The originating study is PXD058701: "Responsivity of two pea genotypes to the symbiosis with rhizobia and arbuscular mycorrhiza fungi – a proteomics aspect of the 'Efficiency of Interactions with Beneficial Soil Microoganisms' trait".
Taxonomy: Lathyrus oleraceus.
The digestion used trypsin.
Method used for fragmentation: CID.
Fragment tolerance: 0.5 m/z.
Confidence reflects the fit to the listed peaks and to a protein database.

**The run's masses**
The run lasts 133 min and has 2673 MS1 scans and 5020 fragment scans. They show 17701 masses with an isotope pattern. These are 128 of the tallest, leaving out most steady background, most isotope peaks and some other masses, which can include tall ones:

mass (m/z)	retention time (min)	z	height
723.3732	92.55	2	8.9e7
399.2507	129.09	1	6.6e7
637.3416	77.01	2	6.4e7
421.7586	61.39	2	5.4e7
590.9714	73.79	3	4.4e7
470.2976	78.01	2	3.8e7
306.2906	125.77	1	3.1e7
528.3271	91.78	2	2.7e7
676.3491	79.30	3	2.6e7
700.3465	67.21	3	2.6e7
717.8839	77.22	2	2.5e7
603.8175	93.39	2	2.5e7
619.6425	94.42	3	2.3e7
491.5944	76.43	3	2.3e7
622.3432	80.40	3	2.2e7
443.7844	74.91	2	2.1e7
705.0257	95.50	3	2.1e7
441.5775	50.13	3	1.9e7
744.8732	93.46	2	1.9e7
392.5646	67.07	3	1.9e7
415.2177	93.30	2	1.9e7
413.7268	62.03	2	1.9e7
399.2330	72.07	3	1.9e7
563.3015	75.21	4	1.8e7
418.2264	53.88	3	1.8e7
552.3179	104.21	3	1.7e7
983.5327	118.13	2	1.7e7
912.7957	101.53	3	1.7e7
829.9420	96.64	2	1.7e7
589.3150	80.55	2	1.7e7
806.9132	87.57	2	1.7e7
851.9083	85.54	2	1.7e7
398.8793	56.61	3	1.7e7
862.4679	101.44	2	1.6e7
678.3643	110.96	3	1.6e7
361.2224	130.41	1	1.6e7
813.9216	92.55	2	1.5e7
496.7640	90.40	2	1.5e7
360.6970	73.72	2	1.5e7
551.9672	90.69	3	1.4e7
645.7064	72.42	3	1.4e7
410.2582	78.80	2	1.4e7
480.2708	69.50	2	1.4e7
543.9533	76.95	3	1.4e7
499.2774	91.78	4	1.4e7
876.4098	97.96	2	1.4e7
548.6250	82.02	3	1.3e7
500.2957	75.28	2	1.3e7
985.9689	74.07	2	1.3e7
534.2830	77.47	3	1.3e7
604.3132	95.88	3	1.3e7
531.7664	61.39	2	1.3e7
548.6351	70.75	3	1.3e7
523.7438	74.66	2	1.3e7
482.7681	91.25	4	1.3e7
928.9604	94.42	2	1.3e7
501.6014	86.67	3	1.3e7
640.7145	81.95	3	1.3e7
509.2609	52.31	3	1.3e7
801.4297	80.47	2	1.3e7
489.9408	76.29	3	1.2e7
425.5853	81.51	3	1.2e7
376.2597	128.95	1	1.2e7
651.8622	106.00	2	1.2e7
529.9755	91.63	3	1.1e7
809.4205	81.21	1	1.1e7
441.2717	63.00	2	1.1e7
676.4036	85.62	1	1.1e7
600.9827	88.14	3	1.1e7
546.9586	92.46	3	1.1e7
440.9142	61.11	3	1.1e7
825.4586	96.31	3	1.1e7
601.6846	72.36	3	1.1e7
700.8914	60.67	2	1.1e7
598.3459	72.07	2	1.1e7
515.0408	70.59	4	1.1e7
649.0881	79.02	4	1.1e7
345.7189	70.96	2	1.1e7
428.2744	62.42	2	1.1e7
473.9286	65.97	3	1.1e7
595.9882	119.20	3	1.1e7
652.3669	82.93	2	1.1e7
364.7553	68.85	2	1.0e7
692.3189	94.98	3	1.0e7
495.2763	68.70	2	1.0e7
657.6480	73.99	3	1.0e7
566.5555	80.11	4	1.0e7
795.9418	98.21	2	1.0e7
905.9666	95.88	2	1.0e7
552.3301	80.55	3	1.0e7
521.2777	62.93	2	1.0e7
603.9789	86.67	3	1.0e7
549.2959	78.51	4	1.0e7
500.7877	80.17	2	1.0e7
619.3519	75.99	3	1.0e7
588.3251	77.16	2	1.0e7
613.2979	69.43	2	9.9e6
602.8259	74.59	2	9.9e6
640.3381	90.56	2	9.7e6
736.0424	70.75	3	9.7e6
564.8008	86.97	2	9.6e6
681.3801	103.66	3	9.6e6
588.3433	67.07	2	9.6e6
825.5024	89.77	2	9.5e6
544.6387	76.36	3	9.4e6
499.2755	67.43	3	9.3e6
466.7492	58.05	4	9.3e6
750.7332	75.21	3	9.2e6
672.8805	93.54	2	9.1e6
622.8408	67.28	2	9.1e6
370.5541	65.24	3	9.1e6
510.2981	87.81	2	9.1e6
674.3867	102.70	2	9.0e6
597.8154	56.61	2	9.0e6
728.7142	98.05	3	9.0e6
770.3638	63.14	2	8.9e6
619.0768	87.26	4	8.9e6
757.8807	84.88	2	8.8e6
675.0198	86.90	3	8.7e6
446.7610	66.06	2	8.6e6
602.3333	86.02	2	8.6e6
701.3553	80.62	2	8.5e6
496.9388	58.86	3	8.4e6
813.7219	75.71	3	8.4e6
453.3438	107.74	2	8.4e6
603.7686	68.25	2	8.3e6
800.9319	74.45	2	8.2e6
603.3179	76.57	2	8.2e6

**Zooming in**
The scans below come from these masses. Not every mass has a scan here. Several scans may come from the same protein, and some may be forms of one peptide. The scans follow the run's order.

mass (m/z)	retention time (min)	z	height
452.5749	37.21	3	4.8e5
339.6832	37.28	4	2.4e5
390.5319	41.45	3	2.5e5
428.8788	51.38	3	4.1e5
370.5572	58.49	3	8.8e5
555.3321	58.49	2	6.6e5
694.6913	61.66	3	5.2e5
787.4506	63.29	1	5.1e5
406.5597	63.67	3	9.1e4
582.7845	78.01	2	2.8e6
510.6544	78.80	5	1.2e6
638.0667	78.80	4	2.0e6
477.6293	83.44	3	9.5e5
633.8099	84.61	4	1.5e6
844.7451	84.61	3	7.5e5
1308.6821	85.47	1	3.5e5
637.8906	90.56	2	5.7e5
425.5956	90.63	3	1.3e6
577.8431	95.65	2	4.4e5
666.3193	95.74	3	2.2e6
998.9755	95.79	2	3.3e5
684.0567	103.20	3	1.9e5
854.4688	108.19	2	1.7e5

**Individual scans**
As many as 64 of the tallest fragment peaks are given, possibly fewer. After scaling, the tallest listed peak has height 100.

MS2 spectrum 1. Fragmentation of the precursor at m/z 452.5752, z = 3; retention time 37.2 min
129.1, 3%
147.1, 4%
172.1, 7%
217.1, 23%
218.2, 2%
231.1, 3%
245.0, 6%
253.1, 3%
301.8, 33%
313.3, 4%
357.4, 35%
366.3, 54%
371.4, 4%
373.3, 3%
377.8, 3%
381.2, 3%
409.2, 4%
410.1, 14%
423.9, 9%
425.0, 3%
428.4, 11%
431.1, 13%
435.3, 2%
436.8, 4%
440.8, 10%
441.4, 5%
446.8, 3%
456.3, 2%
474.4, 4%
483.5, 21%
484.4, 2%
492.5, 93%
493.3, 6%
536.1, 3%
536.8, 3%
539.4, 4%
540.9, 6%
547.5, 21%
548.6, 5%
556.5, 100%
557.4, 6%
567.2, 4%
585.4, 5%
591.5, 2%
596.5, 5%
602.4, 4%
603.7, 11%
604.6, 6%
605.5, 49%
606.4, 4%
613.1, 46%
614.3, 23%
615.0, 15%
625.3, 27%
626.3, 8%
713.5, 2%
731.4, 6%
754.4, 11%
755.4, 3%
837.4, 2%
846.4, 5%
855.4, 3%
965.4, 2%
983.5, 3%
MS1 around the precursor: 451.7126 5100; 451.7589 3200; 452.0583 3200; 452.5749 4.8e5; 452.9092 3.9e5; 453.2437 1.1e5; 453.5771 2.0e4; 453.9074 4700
ID: MIKHDEGRIEK (99%)
Source protein: Asparagine synthetase, nodule [glutamine-hydrolyzing] (AS1, P19251)
Peaks accounted for: 129.1 -> y1-H2O, 147.1 -> y1, 217.1 -> a2, 245.0 -> b2, 301.8 -> y5²⁺, 313.3 -> b5²⁺, 357.4 -> y6-H2O²⁺, 366.3 -> y6²⁺, 373.3 -> b3, 377.8 -> b6²⁺, 423.9 -> y7²⁺, 483.5 -> y8-H2O²⁺, 492.5 -> y8²⁺, 540.9 -> b9²⁺, 547.5 -> y9-H2O²⁺, 556.5 -> y9²⁺, 602.4 -> y5, 605.5 -> b10²⁺, 613.1 -> y10²⁺, 625.3 -> b5, 626.3 -> b5 13C, 731.4 -> y6, 754.4 -> b6, 755.4 -> b6 13C, 846.4 -> y7, 983.5 -> y8

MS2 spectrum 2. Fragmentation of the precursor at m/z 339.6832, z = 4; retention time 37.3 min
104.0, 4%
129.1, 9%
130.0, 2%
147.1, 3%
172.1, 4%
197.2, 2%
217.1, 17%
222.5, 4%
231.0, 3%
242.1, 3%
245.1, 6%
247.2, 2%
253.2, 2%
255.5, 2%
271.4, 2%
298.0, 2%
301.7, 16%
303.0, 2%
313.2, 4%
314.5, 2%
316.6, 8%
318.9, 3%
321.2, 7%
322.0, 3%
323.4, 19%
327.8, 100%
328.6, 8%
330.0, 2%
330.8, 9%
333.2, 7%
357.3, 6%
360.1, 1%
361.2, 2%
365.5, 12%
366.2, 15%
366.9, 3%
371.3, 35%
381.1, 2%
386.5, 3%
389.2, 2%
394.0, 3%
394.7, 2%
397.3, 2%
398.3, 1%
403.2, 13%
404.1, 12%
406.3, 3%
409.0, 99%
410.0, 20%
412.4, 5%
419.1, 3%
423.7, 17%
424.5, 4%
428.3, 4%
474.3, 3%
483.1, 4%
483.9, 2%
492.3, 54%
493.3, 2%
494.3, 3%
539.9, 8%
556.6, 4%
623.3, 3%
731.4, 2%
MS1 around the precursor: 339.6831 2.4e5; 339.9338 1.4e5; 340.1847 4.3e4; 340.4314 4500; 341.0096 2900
The same neutral mass as scan 1, in a different charge state and at about the same time. Shared peaks include scan 1's b2, b5²⁺, y1, y5²⁺, y6, y6²⁺, y7²⁺ and y8²⁺.
ID: MIKHDEGRIEK (99%)
Source protein: Asparagine synthetase, nodule [glutamine-hydrolyzing] (AS1, P19251)
Peaks accounted for: 129.1 -> y1-H2O, 147.1 -> y1, 217.1 -> a2, 245.1 -> b2, 301.7 -> y5²⁺, 313.2 -> b5²⁺, 323.4 -> b8³⁺, 366.2 -> y6²⁺, 371.3 -> y9³⁺, 406.3 -> b7²⁺, 409.0 -> y10³⁺, 423.7 -> y7²⁺, 492.3 -> y8²⁺, 731.4 -> y6

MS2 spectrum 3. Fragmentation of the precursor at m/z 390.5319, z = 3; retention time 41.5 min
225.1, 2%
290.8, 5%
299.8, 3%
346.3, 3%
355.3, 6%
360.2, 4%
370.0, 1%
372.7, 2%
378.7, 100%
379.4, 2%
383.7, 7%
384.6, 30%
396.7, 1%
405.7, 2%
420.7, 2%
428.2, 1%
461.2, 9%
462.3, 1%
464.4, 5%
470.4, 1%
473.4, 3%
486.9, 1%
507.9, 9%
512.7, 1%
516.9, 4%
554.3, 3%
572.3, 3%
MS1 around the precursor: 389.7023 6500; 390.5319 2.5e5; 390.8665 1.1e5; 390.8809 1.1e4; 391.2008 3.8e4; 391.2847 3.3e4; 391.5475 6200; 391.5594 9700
ID: HSFTVHTGAGR (99%)
Source protein: diaminopimelate epimerase (KIW84_034017, A0A9D4XZ72)
Peaks accounted for: 225.1 -> b2, 290.8 -> y6-H2O²⁺, 299.8 -> y6²⁺, 346.3 -> b6-H2O²⁺, 355.3 -> b6²⁺, 360.2 -> y4, 384.6 -> p-H2O³⁺, 461.2 -> y5, 462.3 -> y5 13C, 507.9 -> y10-H2O²⁺, 516.9 -> y10²⁺, 554.3 -> b5-H2O, 572.3 -> b5

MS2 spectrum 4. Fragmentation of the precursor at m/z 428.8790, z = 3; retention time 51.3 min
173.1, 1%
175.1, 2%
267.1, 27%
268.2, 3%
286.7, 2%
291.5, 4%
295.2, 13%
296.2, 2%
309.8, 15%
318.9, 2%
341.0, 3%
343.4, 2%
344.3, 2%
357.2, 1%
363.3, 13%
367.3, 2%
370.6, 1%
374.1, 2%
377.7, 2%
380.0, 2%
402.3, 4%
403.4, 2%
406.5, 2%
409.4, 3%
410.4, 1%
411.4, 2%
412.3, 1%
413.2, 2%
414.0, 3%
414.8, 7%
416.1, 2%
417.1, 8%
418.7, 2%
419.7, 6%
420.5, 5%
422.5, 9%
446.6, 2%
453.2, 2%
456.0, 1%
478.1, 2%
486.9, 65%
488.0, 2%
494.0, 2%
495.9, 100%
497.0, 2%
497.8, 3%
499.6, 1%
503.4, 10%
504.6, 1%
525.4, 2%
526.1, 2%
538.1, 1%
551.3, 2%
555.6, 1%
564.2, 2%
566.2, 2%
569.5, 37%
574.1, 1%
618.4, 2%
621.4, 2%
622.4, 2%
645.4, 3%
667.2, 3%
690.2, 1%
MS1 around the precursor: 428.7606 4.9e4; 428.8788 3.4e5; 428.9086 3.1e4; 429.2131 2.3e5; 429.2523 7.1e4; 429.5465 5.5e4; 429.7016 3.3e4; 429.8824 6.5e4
ID: FFEQDSEVKR (98%)
Source protein: Fe2OG dioxygenase domain-containing protein (KIW84_046260, A0A9D4XMC0)
Peaks accounted for: 175.1 -> y1, 267.1 -> a2, 295.2 -> b2, 309.8 -> y5²⁺, 367.3 -> y6²⁺, 377.7 -> b6²⁺, 402.3 -> y3, 422.5 -> y7-H2O²⁺, 486.9 -> y8-H2O²⁺, 495.9 -> y8²⁺, 569.5 -> y9²⁺, 618.4 -> y5, 667.2 -> b5

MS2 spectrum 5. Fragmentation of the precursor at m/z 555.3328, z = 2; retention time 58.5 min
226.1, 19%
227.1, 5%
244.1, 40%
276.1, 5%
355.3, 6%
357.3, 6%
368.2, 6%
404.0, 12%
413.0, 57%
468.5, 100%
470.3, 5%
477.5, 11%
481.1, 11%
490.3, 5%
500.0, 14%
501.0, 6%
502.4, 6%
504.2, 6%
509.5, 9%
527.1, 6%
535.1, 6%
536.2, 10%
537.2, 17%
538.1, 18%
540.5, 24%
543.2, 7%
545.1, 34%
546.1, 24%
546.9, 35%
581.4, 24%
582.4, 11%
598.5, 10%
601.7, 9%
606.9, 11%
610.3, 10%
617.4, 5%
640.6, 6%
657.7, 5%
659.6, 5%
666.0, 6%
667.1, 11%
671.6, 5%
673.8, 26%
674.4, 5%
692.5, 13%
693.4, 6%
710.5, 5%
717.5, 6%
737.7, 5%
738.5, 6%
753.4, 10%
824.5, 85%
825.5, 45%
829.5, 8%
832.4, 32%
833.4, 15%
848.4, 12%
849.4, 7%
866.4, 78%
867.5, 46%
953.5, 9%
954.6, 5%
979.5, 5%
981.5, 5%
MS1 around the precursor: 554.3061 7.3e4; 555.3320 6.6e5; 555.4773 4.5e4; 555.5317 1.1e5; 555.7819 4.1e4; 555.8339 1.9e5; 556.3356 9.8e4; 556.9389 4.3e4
ID: GVEPEKIIPK (99%)
Source protein: Asparagine synthetase, nodule [glutamine-hydrolyzing] (AS1, P19251)
Peaks accounted for: 226.1 -> y2-H2O, 244.1 -> y2, 357.3 -> y3, 413.0 -> y7²⁺, 470.3 -> y4, 477.5 -> y8²⁺, 581.4 -> y5-NH3, 582.4 -> y5-NH3 13C, 598.5 -> y5, 710.5 -> y6-NH3, 753.4 -> b7, 824.5 -> y7, 825.5 -> y7 13C, 848.4 -> b8-H2O, 866.4 -> b8, 867.5 -> b8 13C, 953.5 -> y8, 954.6 -> y8 13C

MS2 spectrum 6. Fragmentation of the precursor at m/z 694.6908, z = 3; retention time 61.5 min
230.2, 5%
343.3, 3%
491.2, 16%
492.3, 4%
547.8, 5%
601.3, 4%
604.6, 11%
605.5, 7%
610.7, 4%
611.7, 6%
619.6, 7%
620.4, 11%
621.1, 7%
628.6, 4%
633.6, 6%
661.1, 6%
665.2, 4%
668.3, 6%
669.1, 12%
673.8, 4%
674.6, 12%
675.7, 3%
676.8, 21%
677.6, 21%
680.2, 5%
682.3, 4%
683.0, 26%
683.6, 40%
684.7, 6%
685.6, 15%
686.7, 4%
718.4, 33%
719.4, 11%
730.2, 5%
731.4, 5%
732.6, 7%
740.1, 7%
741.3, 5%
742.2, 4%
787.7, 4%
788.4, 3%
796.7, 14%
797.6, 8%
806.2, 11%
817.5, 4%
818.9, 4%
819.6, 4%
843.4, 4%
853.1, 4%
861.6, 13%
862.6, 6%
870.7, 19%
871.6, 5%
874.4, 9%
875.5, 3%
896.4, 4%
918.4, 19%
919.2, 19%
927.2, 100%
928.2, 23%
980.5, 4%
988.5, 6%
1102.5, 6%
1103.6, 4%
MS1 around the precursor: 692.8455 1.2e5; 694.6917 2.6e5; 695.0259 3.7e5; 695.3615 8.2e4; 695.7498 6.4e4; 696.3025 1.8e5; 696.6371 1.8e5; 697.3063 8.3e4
ID: TKLEEEIHNNGVNLSTQR (99%)
Source protein: Sst1 (Sst1, L7X2W8)
Peaks accounted for: 230.2 -> b2, 343.3 -> b3, 491.2 -> y4, 492.3 -> y4 13C, 547.8 -> b9²⁺, 601.3 -> b5, 604.6 -> y5 or b10²⁺, 620.4 -> y11²⁺, 676.8 -> y12²⁺, 683.0 -> b12²⁺, 718.4 -> y6, 719.4 -> y6 13C, 730.2 -> b6, 740.1 -> b13²⁺, 796.7 -> b14²⁺, 806.2 -> y14²⁺, 817.5 -> y7, 843.4 -> b7, 861.6 -> y15-H2O²⁺, 870.7 -> y15²⁺, 874.4 -> y8, 875.5 -> y8 13C, 918.4 -> y16-NH3²⁺ or y16-H2O²⁺, 927.2 -> y16²⁺, 980.5 -> b8, 988.5 -> y9, 1102.5 -> y10, 1103.6 -> y10 13C

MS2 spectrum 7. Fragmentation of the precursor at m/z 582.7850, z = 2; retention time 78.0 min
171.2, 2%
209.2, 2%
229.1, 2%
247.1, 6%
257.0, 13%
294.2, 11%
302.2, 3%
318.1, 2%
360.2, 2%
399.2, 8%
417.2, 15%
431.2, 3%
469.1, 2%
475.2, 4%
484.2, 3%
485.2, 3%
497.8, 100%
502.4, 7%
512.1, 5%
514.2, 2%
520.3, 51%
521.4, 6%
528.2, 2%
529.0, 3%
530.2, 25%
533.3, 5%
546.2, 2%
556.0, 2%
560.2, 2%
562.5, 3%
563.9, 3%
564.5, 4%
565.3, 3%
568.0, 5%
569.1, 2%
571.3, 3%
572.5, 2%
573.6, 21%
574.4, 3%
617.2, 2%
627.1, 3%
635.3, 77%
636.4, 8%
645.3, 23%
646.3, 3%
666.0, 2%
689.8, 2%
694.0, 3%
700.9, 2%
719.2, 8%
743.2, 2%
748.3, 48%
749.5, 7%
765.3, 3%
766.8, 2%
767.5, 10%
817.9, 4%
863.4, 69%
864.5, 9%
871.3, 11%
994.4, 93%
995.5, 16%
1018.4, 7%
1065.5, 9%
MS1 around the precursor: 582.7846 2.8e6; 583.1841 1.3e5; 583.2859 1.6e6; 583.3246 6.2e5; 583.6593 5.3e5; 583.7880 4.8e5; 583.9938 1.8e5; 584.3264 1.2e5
ID: VAMDIDPEFK (99%)
Source protein: Asparagine synthetase, nodule [glutamine-hydrolyzing] (AS1, P19251)
Peaks accounted for: 171.2 -> b2, 294.2 -> y2, 302.2 -> b3, 318.1 -> y5²⁺, 399.2 -> b4-H2O, 417.2 -> b4, 497.8 -> y8²⁺, 520.3 -> y4, 521.4 -> y4 13C, 530.2 -> b5, 533.3 -> y9²⁺, 573.6 -> p-H2O²⁺, 635.3 -> y5, 636.4 -> y5 13C, 645.3 -> b6, 646.3 -> b6 13C, 748.3 -> y6, 749.5 -> y6 13C, 863.4 -> y7, 864.5 -> y7 13C, 871.3 -> b8, 994.4 -> y8, 995.5 -> y8 13C, 1018.4 -> b9, 1065.5 -> y9

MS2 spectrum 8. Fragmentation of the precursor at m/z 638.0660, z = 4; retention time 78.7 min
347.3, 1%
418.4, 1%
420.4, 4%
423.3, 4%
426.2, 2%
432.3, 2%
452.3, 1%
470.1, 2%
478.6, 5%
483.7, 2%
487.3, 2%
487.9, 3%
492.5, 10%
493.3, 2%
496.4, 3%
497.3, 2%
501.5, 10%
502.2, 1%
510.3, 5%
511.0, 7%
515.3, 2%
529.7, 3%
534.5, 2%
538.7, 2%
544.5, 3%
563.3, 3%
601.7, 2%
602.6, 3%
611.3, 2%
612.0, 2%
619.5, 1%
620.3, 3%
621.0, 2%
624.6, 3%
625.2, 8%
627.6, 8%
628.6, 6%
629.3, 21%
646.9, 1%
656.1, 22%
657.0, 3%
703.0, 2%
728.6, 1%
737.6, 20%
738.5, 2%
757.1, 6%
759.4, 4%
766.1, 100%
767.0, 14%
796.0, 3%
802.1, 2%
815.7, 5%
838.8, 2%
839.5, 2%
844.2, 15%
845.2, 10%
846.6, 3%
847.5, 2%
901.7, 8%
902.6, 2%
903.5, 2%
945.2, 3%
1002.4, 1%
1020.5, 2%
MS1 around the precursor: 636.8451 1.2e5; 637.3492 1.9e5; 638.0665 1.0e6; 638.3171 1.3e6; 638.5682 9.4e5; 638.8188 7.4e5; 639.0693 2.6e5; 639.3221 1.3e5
ID: QKEQFSDGVGYGWIDGIKDHAAK (99%)
Source protein: Asparagine synthetase, nodule [glutamine-hydrolyzing] (AS1, P19251)
Peaks accounted for: 501.5 -> b9-H2O²⁺, 620.3 -> b11²⁺, 627.6 -> y11²⁺, 656.1 -> y12²⁺, 737.6 -> y13²⁺, 766.1 -> y14²⁺, 815.7 -> y15²⁺, 844.2 -> y16²⁺, 901.7 -> y17²⁺, 945.2 -> y18²⁺

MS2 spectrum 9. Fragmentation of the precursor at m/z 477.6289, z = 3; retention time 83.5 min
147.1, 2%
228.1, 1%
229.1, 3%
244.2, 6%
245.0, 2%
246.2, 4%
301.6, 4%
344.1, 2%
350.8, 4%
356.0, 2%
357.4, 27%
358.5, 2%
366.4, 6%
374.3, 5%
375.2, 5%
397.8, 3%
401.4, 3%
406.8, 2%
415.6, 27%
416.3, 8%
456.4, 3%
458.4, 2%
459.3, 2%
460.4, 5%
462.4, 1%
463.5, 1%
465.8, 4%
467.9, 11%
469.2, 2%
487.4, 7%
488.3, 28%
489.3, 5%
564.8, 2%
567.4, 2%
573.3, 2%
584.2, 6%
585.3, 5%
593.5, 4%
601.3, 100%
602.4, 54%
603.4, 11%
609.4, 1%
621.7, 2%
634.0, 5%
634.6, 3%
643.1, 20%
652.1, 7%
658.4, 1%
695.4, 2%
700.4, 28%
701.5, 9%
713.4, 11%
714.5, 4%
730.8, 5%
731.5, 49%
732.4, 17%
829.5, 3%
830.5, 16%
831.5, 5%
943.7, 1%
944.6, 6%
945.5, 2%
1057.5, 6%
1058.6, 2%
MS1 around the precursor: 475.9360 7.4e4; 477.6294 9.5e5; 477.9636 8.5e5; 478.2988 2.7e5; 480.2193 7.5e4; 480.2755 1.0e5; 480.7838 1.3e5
ID: RFALLVEDLKVK (99%)
Source protein: Glutaredoxin-dependent peroxiredoxin (KIW84_011122, A0A9D4YLS3)
Peaks accounted for: 147.1 -> y1, 229.1 -> y2-NH3, 246.2 -> y2, 350.8 -> b6²⁺, 366.4 -> y6²⁺, 374.3 -> y3, 415.6 -> y7²⁺ or b7²⁺, 487.4 -> y4, 488.3 -> b4, 489.3 -> b4 13C, 593.5 -> b10²⁺, 601.3 -> b5, 602.4 -> y5, 603.4 -> y5 13C, 643.1 -> b11²⁺, 700.4 -> b6, 701.5 -> b6 13C, 713.4 -> y6-H2O, 714.5 -> y6-H2O 13C, 731.5 -> y6, 732.4 -> y6 13C, 829.5 -> b7, 830.5 -> y7, 831.5 -> y7 13C, 944.6 -> b8, 945.5 -> b8 13C, 1057.5 -> b9, 1058.6 -> b9 13C

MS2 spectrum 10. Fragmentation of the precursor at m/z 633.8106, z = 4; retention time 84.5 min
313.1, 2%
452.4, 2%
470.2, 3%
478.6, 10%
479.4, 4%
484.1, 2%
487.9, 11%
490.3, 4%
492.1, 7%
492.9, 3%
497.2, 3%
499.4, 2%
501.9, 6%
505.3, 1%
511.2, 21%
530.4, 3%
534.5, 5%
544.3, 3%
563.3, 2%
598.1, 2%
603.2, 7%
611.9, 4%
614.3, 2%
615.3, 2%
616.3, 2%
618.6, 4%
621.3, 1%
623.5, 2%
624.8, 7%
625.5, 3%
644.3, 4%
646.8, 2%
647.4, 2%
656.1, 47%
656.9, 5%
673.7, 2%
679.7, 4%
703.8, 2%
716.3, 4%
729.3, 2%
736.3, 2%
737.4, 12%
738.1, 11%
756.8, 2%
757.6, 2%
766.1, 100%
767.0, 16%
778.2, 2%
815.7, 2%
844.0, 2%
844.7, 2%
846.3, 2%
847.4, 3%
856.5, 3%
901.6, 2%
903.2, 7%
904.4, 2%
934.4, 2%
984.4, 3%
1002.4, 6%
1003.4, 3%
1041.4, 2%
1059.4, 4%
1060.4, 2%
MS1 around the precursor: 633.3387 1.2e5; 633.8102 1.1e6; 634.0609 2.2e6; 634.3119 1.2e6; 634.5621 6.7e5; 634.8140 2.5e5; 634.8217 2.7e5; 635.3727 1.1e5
Compared with scan 8, the neutral mass is about 17.02 Da lighter. Recurring here: that scan's y12²⁺, y13²⁺, y14²⁺, y16²⁺ and y17²⁺. Shifted by that mass, divided by the ion's charge: scan 8's b11²⁺ to 611.9.
ID: [-17.0265]-QKEQFSDGVGYGWIDGIKDHAAK (90%)
Source protein: Asparagine synthetase, nodule [glutamine-hydrolyzing] (AS1, P19251)
Peaks accounted for: 497.2 -> b4, 511.2 -> y14³⁺, 611.9 -> b11²⁺, 644.3 -> b5, 656.1 -> y12²⁺, 737.4 -> y13²⁺, 766.1 -> y14²⁺, 844.0 -> y16²⁺, 846.3 -> b7, 847.4 -> b15²⁺, 901.6 -> y17²⁺, 903.2 -> b8, 904.4 -> b8 13C, 984.4 -> b9-H2O, 1002.4 -> b9, 1003.4 -> b9 13C, 1041.4 -> b10-H2O, 1059.4 -> b10, 1060.4 -> b10 13C

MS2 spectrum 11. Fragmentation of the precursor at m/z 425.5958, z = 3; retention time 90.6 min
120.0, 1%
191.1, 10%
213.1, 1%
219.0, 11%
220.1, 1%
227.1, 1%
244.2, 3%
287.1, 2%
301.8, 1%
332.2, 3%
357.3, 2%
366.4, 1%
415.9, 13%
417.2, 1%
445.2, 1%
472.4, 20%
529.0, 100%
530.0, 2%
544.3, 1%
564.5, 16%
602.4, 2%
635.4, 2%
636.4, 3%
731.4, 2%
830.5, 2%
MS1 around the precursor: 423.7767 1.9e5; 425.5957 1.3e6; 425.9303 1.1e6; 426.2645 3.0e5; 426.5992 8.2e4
Compared with scan 9, the neutral mass is about 156.10 Da lighter. Recurring here: scan 9's y6 and y7. Shifted by that mass: scan 9's b4 to 332.2 (b3 here), b5 to 445.2 (b4 here), b6 to 544.3 (b5 here).
ID: FALLVEDLKVK (99%)
Source protein: Glutaredoxin-dependent peroxiredoxin (KIW84_011122, A0A9D4YLS3)
Peaks accounted for: 191.1 -> a2, 219.0 -> b2, 244.2 -> y4²⁺, 332.2 -> b3, 415.9 -> y7²⁺, 445.2 -> b4, 472.4 -> y8²⁺, 529.0 -> y9²⁺, 544.3 -> b5, 564.5 -> y10²⁺, 731.4 -> y6, 830.5 -> y7

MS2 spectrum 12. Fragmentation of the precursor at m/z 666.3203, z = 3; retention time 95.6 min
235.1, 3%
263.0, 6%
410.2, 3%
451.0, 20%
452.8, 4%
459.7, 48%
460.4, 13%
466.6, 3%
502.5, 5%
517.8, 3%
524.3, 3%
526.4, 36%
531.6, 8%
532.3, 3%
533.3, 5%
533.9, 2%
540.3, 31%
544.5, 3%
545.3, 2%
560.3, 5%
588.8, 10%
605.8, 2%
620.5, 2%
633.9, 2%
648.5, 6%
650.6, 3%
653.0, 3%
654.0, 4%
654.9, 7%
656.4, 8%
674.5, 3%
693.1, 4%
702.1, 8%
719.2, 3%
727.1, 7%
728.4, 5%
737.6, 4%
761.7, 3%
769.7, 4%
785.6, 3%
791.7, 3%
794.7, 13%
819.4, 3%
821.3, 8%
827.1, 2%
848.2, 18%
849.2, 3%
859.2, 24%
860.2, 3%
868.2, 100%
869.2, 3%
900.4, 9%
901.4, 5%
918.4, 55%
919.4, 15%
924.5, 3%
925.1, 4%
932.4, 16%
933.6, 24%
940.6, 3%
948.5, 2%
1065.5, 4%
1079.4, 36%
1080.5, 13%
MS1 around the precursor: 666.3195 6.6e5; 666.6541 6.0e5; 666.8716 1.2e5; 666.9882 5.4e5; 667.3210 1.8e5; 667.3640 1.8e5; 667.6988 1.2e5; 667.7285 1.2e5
ID: MMFNASHIFPFNTPNTK (99%)
Source protein: Asparagine synthetase, nodule [glutamine-hydrolyzing] (AS1, P19251)
Peaks accounted for: 235.1 -> a2, 263.0 -> b2, 451.0 -> y8-H2O²⁺, 459.7 -> y8²⁺, 466.6 -> b8²⁺, 533.3 -> y9²⁺, 540.3 -> b9²⁺, 560.3 -> y5, 588.8 -> b10²⁺, 702.1 -> y12²⁺, 794.7 -> y14²⁺, 819.4 -> b7, 821.3 -> y7, 859.2 -> y15-H2O²⁺ or y15-NH3²⁺, 868.2 -> y15²⁺, 918.4 -> y8, 919.4 -> y8 13C, 932.4 -> b8, 933.6 -> y16²⁺, 1065.5 -> y9, 1079.4 -> b9, 1080.5 -> b9 13C

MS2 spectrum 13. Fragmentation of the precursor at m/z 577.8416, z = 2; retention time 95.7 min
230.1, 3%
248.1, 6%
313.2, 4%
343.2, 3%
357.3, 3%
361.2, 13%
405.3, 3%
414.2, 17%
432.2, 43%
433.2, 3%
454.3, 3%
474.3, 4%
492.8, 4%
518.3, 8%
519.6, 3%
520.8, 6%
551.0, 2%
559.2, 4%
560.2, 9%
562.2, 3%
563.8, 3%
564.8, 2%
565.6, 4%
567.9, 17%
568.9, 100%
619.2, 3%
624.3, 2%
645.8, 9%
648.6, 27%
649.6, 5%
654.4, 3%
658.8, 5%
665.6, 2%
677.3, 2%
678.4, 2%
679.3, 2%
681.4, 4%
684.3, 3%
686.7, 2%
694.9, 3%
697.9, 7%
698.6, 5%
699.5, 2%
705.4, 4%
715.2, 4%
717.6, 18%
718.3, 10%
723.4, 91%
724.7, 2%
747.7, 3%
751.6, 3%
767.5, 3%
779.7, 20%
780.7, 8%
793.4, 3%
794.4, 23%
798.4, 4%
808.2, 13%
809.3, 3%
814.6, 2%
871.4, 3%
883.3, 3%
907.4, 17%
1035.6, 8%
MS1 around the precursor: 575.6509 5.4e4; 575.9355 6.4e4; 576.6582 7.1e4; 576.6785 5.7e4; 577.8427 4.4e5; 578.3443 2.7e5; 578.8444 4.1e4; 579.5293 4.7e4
ID: IGVSPLGVAIQT (99%)
Source protein: Asparagine synthetase, nodule [glutamine-hydrolyzing] (AS1, P19251)
Peaks accounted for: 230.1 -> y2-H2O, 248.1 -> y2, 343.2 -> y3-H2O, 357.3 -> b4, 361.2 -> y3, 414.2 -> y4-H2O, 432.2 -> y4, 433.2 -> y4 13C, 454.3 -> b5, 568.9 -> p-H2O²⁺, 624.3 -> b7, 705.4 -> b8-H2O, 723.4 -> b8, 794.4 -> b9, 798.4 -> y8, 907.4 -> b10, 1035.6 -> b11

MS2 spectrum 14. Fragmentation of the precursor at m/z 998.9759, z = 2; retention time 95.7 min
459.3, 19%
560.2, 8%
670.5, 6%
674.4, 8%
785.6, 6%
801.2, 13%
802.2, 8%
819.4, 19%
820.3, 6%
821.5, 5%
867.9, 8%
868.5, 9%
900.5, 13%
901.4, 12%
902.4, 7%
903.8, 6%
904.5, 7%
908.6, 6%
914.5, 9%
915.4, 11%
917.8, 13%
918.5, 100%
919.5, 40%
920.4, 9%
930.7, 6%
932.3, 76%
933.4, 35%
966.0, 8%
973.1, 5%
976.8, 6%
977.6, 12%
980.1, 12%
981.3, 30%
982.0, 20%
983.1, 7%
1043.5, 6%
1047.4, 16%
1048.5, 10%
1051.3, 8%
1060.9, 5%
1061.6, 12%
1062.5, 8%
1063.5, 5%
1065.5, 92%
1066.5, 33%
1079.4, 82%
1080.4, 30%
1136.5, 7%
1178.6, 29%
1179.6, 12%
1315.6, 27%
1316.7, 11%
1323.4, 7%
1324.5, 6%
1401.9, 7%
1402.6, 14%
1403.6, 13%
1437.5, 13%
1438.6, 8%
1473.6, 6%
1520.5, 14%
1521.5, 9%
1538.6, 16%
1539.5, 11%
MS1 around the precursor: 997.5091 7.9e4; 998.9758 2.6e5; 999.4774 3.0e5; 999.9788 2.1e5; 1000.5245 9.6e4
Same neutral mass as scan 12, at another charge and at about the same time. The peaks in common include scan 12's b7, b8, b9, y5, y8, y9 and y15²⁺.
ID: MMFNASHIFPFNTPNTK (99%)
Source protein: Asparagine synthetase, nodule [glutamine-hydrolyzing] (AS1, P19251)
Peaks accounted for: 459.3 -> y4, 560.2 -> y5, 674.4 -> y6, 801.2 -> b7-H2O, 819.4 -> b7, 820.3 -> b7 13C, 867.9 -> y15²⁺, 900.5 -> y8-H2O, 918.5 -> y8, 919.5 -> y8 13C, 932.3 -> b8, 933.4 -> b8 13C, 1047.4 -> y9-H2O, 1065.5 -> y9, 1066.5 -> y9 13C, 1079.4 -> b9, 1080.4 -> b9 13C, 1178.6 -> y10, 1179.6 -> y10 13C, 1315.6 -> y11, 1316.7 -> y11 13C, 1323.4 -> b11, 1324.5 -> b11 13C, 1402.6 -> y12, 1403.6 -> y12 13C, 1437.5 -> b12, 1438.6 -> b12 13C, 1473.6 -> y13, 1538.6 -> b13, 1539.5 -> b13 13C

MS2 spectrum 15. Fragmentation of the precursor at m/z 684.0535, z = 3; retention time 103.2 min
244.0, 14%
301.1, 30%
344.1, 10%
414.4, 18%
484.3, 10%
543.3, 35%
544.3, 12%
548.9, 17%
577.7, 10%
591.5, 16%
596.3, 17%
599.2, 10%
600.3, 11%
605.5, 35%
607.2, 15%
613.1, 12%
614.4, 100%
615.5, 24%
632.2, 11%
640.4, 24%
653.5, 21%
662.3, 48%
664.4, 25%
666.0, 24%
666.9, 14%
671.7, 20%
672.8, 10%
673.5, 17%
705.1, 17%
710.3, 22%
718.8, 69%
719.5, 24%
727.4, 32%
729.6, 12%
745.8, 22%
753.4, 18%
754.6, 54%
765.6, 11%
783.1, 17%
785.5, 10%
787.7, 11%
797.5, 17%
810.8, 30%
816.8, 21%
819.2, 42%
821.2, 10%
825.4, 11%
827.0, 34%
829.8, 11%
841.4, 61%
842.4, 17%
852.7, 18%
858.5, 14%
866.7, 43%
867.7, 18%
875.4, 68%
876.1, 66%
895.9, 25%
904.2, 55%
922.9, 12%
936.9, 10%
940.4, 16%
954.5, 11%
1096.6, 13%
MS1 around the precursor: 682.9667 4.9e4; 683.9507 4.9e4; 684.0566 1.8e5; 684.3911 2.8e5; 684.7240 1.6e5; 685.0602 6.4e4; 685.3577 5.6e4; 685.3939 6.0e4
ID: KGVQNLIVDELNLAEIGPK (90%)
Source protein: diaminopimelate epimerase (KIW84_034017, A0A9D4XZ72)
Peaks accounted for: 244.0 -> y2, 301.1 -> y3, 414.4 -> y4, 484.3 -> b9²⁺, 543.3 -> y5, 544.3 -> y5 13C, 548.9 -> b10²⁺, 596.3 -> y6-H2O or b11-H2O²⁺, 600.3 -> y11²⁺, 605.5 -> b11²⁺, 614.4 -> y6, 615.5 -> y6 13C, 640.4 -> b6, 653.5 -> b12-H2O²⁺, 662.3 -> b12²⁺, 718.8 -> b13²⁺, 727.4 -> y7, 753.4 -> b7 or y14-H2O²⁺, 754.6 -> b14²⁺, 819.2 -> b15²⁺ or y15²⁺, 841.4 -> y8, 842.4 -> y8 13C, 875.4 -> b16²⁺, 904.2 -> b17²⁺, 954.5 -> y9, 1096.6 -> b10

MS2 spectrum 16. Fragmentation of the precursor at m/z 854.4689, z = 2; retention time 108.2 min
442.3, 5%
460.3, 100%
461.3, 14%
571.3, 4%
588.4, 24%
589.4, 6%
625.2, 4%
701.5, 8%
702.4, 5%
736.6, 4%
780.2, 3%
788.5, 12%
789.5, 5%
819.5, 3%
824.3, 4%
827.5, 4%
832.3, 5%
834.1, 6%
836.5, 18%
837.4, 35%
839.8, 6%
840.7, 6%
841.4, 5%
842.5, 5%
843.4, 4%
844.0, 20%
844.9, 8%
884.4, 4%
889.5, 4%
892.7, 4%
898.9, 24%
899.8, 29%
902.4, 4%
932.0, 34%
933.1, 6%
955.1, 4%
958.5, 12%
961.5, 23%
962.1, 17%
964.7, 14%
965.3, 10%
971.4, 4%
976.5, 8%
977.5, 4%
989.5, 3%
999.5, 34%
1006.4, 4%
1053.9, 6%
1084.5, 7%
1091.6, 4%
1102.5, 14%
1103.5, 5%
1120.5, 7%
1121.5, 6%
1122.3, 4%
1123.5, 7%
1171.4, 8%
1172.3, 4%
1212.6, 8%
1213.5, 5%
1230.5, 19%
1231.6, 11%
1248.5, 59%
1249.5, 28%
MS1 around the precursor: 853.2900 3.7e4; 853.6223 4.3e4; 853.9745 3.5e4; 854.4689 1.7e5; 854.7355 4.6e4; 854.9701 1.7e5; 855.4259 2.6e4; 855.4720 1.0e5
ID: ISIASLFSTSLQPSTR (90%)
Source protein: Fe2OG dioxygenase domain-containing protein (KIW84_046260, A0A9D4XMC0)
Peaks accounted for: 442.3 -> y4-H2O, 460.3 -> y4, 461.3 -> y4 13C, 571.3 -> y5-NH3, 588.4 -> y5, 589.4 -> y5 13C, 701.5 -> y6, 788.5 -> y7, 789.5 -> y7 13C, 819.5 -> b8, 889.5 -> y8, 902.4 -> b9-H2O, 958.5 -> y9-H2O, 976.5 -> y9, 977.5 -> y9 13C, 989.5 -> b10-H2O, 1248.5 -> b12, 1249.5 -> b12 13C

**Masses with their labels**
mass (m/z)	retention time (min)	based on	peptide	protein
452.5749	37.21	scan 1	MIKHDEGRIEK	AS1
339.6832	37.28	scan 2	MIKHDEGRIEK	AS1
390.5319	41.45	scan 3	HSFTVHTGAGR	diaminopimelate epimerase (A0A9D4XZ72)
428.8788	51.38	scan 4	FFEQDSEVKR	Fe2OG dioxygenase domain-containing protein (A0A9D4XMC0)
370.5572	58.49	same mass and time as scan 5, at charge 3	GVEPEKIIPK	AS1
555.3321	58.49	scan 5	GVEPEKIIPK	AS1
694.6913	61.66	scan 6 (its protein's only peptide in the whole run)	TKLEEEIHNNGVNLSTQR	Sst1 (rests on one peptide)
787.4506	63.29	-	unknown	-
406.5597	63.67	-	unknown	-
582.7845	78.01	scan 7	VAMDIDPEFK	AS1
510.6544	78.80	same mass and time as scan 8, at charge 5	QKEQFSDGVGYGWIDGIKDHAAK	AS1
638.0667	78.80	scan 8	QKEQFSDGVGYGWIDGIKDHAAK	AS1
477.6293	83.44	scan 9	RFALLVEDLKVK	Glutaredoxin-dependent peroxiredoxin (A0A9D4YLS3)
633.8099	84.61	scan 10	[-17.0265]-QKEQFSDGVGYGWIDGIKDHAAK	AS1
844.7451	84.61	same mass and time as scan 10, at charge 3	[-17.0265]-QKEQFSDGVGYGWIDGIKDHAAK	AS1
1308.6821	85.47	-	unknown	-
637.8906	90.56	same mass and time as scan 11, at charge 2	FALLVEDLKVK	Glutaredoxin-dependent peroxiredoxin (A0A9D4YLS3)
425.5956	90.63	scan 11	FALLVEDLKVK	Glutaredoxin-dependent peroxiredoxin (A0A9D4YLS3)
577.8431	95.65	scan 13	IGVSPLGVAIQT	AS1
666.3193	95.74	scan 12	MMFNASHIFPFNTPNTK	AS1
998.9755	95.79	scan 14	MMFNASHIFPFNTPNTK	AS1
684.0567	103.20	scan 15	KGVQNLIVDELNLAEIGPK	diaminopimelate epimerase (A0A9D4XZ72)
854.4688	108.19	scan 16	ISIASLFSTSLQPSTR	Fe2OG dioxygenase domain-containing protein (A0A9D4XMC0)

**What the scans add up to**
- Scans 1, 2, 5, 7, 8, 10, 12, 13 and 14: 6 peptides of Asparagine synthetase, nodule [glutamine-hydrolyzing] (AS1, P19251). These scans cover residues 407-427, 450-472, 478-494 and 565-586 of its 586 residues.
- Scans 3 and 15: 2 peptides of diaminopimelate epimerase (KIW84_034017, A0A9D4XZ72). These scans cover residues 168-178 and 245-263 of its 359 residues.
- Scans 4 and 16: 2 peptides of Fe2OG dioxygenase domain-containing protein (KIW84_046260, A0A9D4XMC0). These scans cover residues 120-129 and 309-324 of its 369 residues.
- Scans 9 and 11: 2 peptides of Glutaredoxin-dependent peroxiredoxin (KIW84_011122, A0A9D4YLS3). These scans cover residues 129-140 of its 162 residues.